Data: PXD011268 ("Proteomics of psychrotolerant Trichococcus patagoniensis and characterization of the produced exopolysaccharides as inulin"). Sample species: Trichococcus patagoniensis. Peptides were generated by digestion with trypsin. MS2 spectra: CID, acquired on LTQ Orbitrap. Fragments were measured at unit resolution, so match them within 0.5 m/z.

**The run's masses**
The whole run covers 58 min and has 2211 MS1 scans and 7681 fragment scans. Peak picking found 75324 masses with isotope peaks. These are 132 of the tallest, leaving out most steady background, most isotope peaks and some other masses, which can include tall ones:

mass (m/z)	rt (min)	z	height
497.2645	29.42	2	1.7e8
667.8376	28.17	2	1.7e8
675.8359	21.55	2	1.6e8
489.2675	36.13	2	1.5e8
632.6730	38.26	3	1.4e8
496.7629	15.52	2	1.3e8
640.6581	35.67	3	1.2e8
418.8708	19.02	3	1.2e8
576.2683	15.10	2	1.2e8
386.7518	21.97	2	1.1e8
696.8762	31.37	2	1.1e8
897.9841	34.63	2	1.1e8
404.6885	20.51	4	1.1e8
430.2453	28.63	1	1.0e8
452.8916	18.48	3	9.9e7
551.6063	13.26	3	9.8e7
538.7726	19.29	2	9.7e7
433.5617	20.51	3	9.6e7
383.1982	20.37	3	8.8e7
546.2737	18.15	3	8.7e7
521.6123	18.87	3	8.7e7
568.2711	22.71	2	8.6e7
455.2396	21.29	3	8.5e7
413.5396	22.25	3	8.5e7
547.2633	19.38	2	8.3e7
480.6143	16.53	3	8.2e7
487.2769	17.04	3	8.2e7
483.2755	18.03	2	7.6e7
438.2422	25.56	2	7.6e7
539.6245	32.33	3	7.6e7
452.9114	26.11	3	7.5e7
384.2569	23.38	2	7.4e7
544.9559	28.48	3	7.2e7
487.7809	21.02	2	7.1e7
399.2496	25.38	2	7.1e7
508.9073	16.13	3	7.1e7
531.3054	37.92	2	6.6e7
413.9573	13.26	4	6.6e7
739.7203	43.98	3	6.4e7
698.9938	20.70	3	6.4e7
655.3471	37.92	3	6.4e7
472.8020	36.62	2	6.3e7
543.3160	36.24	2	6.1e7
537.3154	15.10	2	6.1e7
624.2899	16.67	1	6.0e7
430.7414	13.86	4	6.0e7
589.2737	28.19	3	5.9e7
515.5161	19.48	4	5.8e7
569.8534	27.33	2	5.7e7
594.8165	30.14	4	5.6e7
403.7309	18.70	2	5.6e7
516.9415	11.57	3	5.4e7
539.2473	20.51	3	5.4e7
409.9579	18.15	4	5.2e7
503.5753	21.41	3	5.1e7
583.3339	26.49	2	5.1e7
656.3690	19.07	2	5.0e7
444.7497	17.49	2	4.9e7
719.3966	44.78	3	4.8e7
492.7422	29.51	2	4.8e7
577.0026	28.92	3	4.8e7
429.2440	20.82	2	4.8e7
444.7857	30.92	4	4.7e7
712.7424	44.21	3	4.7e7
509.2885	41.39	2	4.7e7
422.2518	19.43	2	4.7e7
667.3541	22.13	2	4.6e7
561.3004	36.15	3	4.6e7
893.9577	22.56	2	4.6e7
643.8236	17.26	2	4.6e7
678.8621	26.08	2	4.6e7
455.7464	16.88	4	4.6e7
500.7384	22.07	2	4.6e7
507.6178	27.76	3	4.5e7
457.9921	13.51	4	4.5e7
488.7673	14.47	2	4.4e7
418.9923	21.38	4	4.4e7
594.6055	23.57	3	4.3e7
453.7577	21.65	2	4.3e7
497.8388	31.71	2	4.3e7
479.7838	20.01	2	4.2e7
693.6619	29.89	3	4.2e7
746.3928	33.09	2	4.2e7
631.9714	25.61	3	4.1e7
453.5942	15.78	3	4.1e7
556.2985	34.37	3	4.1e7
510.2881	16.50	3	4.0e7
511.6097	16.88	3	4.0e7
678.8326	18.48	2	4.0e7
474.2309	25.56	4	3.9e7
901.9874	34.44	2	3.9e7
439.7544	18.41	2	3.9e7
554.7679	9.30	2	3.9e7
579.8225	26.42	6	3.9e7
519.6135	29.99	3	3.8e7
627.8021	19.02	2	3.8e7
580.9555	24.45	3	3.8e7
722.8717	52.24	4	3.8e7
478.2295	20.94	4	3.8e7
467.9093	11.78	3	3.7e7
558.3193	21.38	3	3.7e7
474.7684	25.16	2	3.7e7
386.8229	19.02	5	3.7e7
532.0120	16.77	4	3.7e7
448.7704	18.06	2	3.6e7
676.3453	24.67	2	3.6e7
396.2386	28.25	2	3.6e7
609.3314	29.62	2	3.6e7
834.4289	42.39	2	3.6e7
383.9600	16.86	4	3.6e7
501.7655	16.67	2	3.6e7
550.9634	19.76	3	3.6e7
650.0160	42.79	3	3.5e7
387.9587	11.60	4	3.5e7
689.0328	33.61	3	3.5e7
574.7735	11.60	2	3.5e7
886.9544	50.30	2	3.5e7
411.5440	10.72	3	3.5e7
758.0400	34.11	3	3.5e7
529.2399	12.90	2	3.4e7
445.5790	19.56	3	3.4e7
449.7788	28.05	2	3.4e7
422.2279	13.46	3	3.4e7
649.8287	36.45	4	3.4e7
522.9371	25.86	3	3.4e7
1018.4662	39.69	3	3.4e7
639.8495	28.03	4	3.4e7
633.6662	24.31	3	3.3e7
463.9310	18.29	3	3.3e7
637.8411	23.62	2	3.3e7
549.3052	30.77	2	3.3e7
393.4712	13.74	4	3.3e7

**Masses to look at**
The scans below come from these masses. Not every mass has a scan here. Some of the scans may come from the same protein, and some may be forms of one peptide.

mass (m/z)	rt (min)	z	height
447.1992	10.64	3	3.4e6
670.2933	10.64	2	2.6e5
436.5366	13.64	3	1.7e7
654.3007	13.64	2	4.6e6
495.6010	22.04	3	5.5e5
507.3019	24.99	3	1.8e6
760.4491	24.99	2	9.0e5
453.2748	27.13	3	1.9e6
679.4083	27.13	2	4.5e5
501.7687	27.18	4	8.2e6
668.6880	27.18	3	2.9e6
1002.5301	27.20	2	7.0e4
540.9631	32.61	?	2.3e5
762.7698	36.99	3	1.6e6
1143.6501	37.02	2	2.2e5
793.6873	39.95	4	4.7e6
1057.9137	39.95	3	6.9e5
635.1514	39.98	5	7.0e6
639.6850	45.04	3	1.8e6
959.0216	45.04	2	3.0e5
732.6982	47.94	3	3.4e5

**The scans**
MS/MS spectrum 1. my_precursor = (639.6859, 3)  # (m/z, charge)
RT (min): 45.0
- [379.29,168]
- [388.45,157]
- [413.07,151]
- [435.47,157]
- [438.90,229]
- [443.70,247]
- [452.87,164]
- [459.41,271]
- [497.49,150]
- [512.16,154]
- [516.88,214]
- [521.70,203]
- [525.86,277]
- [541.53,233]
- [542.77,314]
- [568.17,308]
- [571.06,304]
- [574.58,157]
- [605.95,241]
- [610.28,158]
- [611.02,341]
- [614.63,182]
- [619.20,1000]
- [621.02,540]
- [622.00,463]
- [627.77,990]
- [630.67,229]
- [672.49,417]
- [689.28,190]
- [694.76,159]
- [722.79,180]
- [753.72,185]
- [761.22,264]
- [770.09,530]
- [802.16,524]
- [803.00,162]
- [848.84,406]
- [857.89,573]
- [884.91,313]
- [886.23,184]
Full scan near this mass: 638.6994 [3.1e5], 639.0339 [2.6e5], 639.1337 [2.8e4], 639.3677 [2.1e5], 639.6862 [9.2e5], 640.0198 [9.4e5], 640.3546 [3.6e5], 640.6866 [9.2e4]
Putative peptide: TTLVDELLKQSDTLNAR
Match confidence: 99%
Source protein: Large ribosomal subunit assembly factor BipA (bipA, A0A2T5IRC9)
Peak labels: 689.28 y6, 452.87 y8 2+, 516.88 y9 2+, 694.76 y12 2+, 857.89 y15 2+, 672.49 b12 2+, 722.79 b13 2+, 443.70 b8 2+ or y8-H2O 2+

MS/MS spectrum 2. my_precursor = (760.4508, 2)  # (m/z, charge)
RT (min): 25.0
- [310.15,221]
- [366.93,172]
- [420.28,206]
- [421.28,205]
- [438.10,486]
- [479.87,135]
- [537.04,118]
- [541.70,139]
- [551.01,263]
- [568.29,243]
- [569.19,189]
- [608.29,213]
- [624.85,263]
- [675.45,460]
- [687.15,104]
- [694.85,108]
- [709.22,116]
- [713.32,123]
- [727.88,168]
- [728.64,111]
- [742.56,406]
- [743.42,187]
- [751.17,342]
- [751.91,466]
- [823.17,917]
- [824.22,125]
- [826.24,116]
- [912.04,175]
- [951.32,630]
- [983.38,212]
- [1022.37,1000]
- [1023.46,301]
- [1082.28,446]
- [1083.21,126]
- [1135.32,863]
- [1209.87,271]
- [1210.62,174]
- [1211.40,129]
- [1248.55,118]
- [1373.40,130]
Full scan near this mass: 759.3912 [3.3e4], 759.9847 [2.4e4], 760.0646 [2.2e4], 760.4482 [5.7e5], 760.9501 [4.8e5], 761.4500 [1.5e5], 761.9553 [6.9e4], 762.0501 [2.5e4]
Putative peptide: GITILAKNTAVQYK
Match confidence: 99%
Source protein: Large ribosomal subunit assembly factor BipA (bipA, A0A2T5IRC9)
Peak labels: 310.15 y2, 438.10 y3, 537.04 y4, 608.29 y5, 709.22 y6, 823.17 y7, 951.32 y8, 1022.37 y9, 1135.32 y10, 568.29 y10 2+, 1248.55 y11, 624.85 y11 2+, 675.45 y12 2+, 983.38 b10, 1082.28 b11, 541.70 b11 2+, 1210.62 b12, 1373.40 b13, 366.93 b4-H2O, 551.01 b6-H2O, 751.17 precursor-H2O 2+, 824.22 y7 isotope, 1023.46 y9 isotope, 1083.21 b11 isotope

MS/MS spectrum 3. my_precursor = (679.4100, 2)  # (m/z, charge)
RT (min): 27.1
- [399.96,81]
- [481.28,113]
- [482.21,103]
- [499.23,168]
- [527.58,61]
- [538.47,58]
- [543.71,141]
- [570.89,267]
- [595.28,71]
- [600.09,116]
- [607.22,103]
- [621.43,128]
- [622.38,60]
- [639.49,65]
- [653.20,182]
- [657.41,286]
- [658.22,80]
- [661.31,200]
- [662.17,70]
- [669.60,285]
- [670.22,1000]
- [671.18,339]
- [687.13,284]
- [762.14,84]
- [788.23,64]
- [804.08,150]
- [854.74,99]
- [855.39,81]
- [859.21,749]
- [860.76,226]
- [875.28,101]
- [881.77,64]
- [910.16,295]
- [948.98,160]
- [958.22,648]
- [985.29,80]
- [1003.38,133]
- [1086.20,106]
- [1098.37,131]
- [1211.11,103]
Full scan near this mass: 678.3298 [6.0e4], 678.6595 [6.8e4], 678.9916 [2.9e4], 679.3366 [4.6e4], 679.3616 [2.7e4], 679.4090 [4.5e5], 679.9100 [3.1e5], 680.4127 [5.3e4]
Putative peptide: GTIKVGDQVSLLK
Match confidence: 99%
Source protein: Large ribosomal subunit assembly factor BipA (bipA, A0A2T5IRC9)
Peak labels: 687.13 y6, 859.21 y8, 958.22 y9, 1086.20 y10, 543.71 y10 2+, 600.09 y11 2+, 399.96 b4, 499.23 b5, 985.29 b10, 1098.37 b11, 653.20 b7-H2O, 670.22 precursor-H2O 2+

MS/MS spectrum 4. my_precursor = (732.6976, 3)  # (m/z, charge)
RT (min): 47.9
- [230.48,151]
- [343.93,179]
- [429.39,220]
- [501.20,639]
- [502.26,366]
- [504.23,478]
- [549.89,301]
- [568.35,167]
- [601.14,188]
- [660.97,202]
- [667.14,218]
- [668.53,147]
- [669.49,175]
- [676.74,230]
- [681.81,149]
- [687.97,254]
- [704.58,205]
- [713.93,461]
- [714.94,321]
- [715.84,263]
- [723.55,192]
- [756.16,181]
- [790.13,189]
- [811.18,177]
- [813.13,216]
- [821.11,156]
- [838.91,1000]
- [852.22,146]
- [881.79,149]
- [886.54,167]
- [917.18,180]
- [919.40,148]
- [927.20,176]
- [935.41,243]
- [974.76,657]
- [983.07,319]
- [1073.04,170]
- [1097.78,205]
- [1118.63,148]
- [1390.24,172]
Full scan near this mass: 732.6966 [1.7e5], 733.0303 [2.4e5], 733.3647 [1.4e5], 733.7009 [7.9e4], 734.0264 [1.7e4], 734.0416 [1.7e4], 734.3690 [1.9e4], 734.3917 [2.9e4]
Putative peptide: MVDGVVLVVDAYEGTM[+15.9949]PQTR
Match confidence: 90%
Source protein: Large ribosomal subunit assembly factor BipA (bipA, A0A2T5IRC9)
Peak labels: 501.20 y4, 935.41 y8, 983.07 y18 2+, 601.14 b6, 813.13 b8, 549.89 b11 2+

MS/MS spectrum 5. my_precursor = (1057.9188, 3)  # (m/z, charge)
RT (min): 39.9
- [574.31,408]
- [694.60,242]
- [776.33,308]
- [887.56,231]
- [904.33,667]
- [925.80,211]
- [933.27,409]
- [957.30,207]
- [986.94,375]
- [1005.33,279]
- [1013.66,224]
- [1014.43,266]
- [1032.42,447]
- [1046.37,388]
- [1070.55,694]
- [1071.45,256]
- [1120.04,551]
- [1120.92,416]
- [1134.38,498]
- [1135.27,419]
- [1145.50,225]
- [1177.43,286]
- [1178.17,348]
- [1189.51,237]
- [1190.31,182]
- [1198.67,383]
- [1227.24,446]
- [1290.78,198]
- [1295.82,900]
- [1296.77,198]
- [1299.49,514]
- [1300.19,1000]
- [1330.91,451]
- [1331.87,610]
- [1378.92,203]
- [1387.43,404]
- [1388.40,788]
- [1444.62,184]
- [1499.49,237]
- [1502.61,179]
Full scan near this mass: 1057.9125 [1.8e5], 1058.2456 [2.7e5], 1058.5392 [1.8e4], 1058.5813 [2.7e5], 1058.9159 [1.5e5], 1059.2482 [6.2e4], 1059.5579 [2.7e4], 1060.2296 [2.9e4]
Putative peptide: NVAIIAHVDHGKTTLVDELLKQSDTLNAR
Match confidence: 99%
Source protein: Large ribosomal subunit assembly factor BipA (bipA, A0A2T5IRC9)
Peak labels: 574.31 y5, 776.33 y7, 904.33 y8, 1032.42 y9, 1145.50 y10, 694.60 y12 2+, 1502.61 y13, 1120.04 y20 2+, 1177.43 y21 2+, 1227.24 y22 2+, 1295.82 y23 2+, 1330.91 y24 2+, 925.80 y25 3+, 1444.62 y26 2+, 986.94 y27 3+, 933.27 b9, 1134.38 b21 2+, 1198.67 b22 2+, 1300.19 b24 2+, 1499.49 b28 2+, 1378.92 y25-H2O 2+, 1189.51 b22-H2O 2+, 1290.78 b24-H2O 2+, 957.30 b18 2+ or y26-H2O 3+, 1005.33 b19-H2O 2+ or b19-NH3 2+, 1070.55 b10 or b20 2+, 1387.43 y12 or y25 2+

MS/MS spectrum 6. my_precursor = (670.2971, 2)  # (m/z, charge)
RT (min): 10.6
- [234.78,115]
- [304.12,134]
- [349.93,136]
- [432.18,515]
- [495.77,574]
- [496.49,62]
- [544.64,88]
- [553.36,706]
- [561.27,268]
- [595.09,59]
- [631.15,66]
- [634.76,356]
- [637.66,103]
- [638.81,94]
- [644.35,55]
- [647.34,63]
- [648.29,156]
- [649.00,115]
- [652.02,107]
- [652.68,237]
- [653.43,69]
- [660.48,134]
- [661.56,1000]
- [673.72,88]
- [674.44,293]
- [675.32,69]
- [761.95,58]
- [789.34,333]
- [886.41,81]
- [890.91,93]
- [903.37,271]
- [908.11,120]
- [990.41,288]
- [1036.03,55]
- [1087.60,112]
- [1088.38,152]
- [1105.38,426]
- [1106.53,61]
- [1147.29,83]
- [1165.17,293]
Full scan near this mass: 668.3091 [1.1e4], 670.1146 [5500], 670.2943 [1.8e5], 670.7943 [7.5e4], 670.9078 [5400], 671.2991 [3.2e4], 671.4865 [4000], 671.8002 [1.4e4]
Putative peptide: AM[+31.9898]DSNDLEKER
Match confidence: 90%
Source protein: Large ribosomal subunit assembly factor BipA (bipA, A0A2T5IRC9)
Peak labels: 304.12 y2, 432.18 y3, 561.27 y4, 674.44 y5, 789.34 y6, 903.37 y7, 990.41 y8, 495.77 y8 2+, 1105.38 y9, 553.36 y9 2+, 634.76 y10 2+, 234.78 b2, 349.93 b3, 908.11 b8, 1165.17 b10, 886.41 y7-NH3, 1088.38 y9-NH3, 648.29 b6-H2O, 649.00 b6-NH3, 1147.29 b10-H2O, 661.56 precursor-H2O 2+, 675.32 y5 isotope, 1106.53 y9 isotope

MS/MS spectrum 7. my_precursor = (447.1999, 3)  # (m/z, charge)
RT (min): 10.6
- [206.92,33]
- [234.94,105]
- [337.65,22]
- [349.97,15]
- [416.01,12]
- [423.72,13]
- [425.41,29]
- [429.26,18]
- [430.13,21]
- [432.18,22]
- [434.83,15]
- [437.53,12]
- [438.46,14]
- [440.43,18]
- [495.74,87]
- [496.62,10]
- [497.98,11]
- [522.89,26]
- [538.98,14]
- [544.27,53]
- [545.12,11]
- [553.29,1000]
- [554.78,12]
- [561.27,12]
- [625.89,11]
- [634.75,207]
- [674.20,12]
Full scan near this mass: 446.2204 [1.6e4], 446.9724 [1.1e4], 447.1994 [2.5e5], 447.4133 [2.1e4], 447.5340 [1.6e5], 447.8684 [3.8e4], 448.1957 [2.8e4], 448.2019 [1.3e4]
The same neutral mass as scan 6, in a different charge state and at about the same time. The peaks in common include that scan's b2, y3, y8 2+, y9 2+ and y10 2+.
Putative peptide: AM[+31.9898]DSNDLEKER
Match confidence: 90%
Source protein: Large ribosomal subunit assembly factor BipA (bipA, A0A2T5IRC9)
Peak labels: 432.18 y3, 337.65 y5 2+, 495.74 y8 2+, 553.29 y9 2+, 634.75 y10 2+, 234.94 b2, 206.92 a2

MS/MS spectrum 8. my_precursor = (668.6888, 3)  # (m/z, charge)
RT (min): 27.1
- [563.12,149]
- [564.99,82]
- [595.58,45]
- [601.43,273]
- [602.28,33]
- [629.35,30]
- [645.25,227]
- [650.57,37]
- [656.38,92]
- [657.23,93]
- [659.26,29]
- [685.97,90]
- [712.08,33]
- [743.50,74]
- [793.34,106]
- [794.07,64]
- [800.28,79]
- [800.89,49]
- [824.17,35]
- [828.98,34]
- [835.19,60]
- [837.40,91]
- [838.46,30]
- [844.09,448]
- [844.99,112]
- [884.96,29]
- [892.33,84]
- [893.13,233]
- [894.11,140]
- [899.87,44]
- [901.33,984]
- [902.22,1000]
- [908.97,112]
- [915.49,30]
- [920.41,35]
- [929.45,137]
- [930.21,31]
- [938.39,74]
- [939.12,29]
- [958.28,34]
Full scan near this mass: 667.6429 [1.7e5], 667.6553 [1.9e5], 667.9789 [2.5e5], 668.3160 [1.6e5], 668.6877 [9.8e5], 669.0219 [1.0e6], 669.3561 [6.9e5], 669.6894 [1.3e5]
Putative peptide: AMDSNDLEKERGITILAK
Match confidence: 99%
Source protein: Large ribosomal subunit assembly factor BipA (bipA, A0A2T5IRC9)
Peak labels: 564.99 y10 2+, 629.35 y11 2+, 685.97 y12 2+, 743.50 y13 2+, 844.09 y15 2+, 563.12 y15 3+, 901.33 y16 2+, 601.43 y16 3+, 837.40 b15 2+, 929.45 b17 2+, 645.25 b11 2+ or y17 3+

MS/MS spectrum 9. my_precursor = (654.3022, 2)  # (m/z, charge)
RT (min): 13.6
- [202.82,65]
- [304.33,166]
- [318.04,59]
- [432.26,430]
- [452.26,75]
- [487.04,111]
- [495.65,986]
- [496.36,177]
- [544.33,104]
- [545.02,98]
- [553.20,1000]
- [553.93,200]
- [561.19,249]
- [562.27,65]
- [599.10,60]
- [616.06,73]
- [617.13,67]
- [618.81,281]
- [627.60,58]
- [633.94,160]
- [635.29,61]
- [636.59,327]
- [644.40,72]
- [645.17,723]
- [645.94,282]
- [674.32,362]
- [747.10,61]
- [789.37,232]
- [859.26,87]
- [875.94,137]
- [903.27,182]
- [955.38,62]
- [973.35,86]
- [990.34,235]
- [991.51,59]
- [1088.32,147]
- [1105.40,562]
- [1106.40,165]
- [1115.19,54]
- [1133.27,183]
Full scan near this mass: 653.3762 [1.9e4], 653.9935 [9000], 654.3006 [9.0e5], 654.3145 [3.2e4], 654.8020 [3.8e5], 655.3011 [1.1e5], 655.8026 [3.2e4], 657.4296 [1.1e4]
Compared with scan 7, this peptide measures about 31.99 Da lighter. Shared peaks include scan 7's y3, y8 2+ and y9 2+. Shifted by that mass, divided by the ion's charge: that scan's b2 to 202.82, y10 2+ to 618.81.
Putative peptide: AMDSNDLEKER
Match confidence: 99%
Source protein: Large ribosomal subunit assembly factor BipA (bipA, A0A2T5IRC9)
Peak labels: 304.33 y2, 432.26 y3, 561.19 y4, 674.32 y5, 789.37 y6, 903.27 y7, 452.26 y7 2+, 990.34 y8, 495.65 y8 2+, 1105.40 y9, 553.20 y9 2+, 618.81 y10 2+, 202.82 b2, 318.04 b3, 633.94 b6, 747.10 b7, 1133.27 b10, 973.35 y8-NH3, 1088.32 y9-NH3, 616.06 b6-H2O, 859.26 b8-NH3, 1115.19 b10-H2O, 544.33 y9-H2O 2+ or y4-NH3, 645.17 precursor-H2O 2+, 562.27 y4 isotope, 991.51 y8 isotope, 1106.40 y9 isotope

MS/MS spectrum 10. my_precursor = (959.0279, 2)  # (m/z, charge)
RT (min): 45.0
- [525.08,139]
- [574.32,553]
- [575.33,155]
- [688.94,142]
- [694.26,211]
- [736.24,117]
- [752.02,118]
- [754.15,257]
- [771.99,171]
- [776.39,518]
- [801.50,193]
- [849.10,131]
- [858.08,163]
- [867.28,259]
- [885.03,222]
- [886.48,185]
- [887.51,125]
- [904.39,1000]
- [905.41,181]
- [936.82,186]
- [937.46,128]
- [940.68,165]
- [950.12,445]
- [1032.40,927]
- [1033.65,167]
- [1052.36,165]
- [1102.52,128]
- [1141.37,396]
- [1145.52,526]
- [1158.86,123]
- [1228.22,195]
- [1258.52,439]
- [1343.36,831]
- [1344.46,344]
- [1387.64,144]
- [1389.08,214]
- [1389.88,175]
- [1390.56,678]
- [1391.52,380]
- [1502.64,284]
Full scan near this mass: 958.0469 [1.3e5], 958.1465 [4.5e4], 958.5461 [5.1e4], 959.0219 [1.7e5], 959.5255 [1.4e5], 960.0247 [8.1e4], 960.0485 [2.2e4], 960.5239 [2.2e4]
Relative to scan 5, this peptide measures about 1254.69 Da lighter. Shared peaks include scan 5's y5, y7, y8, y9, y10, y12 2+ and y13.
Putative peptide: TTLVDELLKQSDTLNAR
Match confidence: 99%
Source protein: Large ribosomal subunit assembly factor BipA (bipA, A0A2T5IRC9)
Peak labels: 574.32 y5, 776.39 y7, 904.39 y8, 1032.40 y9, 1145.52 y10, 1258.52 y11, 1387.64 y12, 694.26 y12 2+, 1502.64 y13, 752.02 y13 2+, 801.50 y14 2+, 858.08 y15 2+, 1141.37 b10, 1343.36 b12, 754.15 b7-H2O, 867.28 b8-H2O, 950.12 precursor-H2O 2+, 575.33 y5 isotope, 905.41 y8 isotope, 1344.46 b12 isotope

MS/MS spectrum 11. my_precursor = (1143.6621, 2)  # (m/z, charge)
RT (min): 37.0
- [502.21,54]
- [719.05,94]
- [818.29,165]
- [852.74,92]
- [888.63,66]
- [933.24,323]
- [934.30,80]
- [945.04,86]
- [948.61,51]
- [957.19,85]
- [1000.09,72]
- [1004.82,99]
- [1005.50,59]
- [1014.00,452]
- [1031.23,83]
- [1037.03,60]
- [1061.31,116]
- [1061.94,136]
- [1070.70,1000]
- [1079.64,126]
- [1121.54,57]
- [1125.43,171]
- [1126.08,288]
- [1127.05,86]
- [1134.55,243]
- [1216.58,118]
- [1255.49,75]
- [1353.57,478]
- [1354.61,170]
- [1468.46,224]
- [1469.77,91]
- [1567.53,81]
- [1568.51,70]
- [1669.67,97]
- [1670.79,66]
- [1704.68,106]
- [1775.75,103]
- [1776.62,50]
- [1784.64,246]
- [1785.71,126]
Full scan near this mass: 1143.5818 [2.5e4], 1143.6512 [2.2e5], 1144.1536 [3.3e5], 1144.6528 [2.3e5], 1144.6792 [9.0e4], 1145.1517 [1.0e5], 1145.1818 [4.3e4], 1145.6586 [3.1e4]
Relative to scan 5, the neutral mass is about 885.42 Da lighter. Recurring here: that scan's b9. Moved by the same mass, divided by the ion's charge: scan 5's y23 2+ to 852.74 (y15 2+ here), y24 2+ to 888.63 (y16 2+ here).
Putative peptide: NVAIIAHVDHGKTTLVDELLK
Match confidence: 90%
Source protein: Large ribosomal subunit assembly factor BipA (bipA, A0A2T5IRC9)
Peak labels: 502.21 y4, 1031.23 y9, 1216.58 y11, 1353.57 y12, 1468.46 y13, 1567.53 y14, 1704.68 y15, 852.74 y15 2+, 1775.75 y16, 888.63 y16 2+, 945.04 y17 2+, 1037.03 y19 2+, 719.05 b7, 818.29 b8, 933.24 b9, 1255.49 b12, 1669.67 b16, 1784.64 b17, 957.19 b18 2+, 1014.00 b19 2+, 1070.70 b20 2+ or b10, 1134.55 precursor-H2O 2+, 934.30 b9 isotope, 1354.61 y12 isotope, 1568.51 y14 isotope, 1670.79 b16 isotope, 1776.62 y16 isotope, 1785.71 b17 isotope

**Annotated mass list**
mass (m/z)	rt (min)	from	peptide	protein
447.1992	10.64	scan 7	AM[+31.9898]DSNDLEKER	bipA
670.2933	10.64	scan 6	AM[+31.9898]DSNDLEKER	bipA
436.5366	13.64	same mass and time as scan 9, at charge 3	AMDSNDLEKER	bipA
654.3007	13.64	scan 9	AMDSNDLEKER	bipA
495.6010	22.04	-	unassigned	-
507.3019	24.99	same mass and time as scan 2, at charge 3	GITILAKNTAVQYK	bipA
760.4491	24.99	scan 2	GITILAKNTAVQYK	bipA
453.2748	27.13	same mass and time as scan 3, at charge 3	GTIKVGDQVSLLK	bipA
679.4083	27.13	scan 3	GTIKVGDQVSLLK	bipA
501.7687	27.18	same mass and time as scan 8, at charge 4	AMDSNDLEKERGITILAK	bipA
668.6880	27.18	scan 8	AMDSNDLEKERGITILAK	bipA
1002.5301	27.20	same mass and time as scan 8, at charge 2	AMDSNDLEKERGITILAK	bipA
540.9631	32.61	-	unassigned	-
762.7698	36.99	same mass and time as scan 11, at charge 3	NVAIIAHVDHGKTTLVDELLK	bipA
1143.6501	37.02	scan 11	NVAIIAHVDHGKTTLVDELLK	bipA
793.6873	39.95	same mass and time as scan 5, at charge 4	NVAIIAHVDHGKTTLVDELLKQSDTLNAR	bipA
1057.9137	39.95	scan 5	NVAIIAHVDHGKTTLVDELLKQSDTLNAR	bipA
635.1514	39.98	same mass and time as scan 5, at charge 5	NVAIIAHVDHGKTTLVDELLKQSDTLNAR	bipA
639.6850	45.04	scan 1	TTLVDELLKQSDTLNAR	bipA
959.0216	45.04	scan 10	TTLVDELLKQSDTLNAR	bipA
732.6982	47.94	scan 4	MVDGVVLVVDAYEGTM[+15.9949]PQTR	bipA

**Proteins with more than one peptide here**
- Scans 1, 2, 3, 4, 5, 6, 7, 8, 9, 10 and 11: 8 peptides of Large ribosomal subunit assembly factor BipA (bipA, A0A2T5IRC9). These scans cover residues 9-37, 44-68, 93-112 and 233-245 of its 612 residues.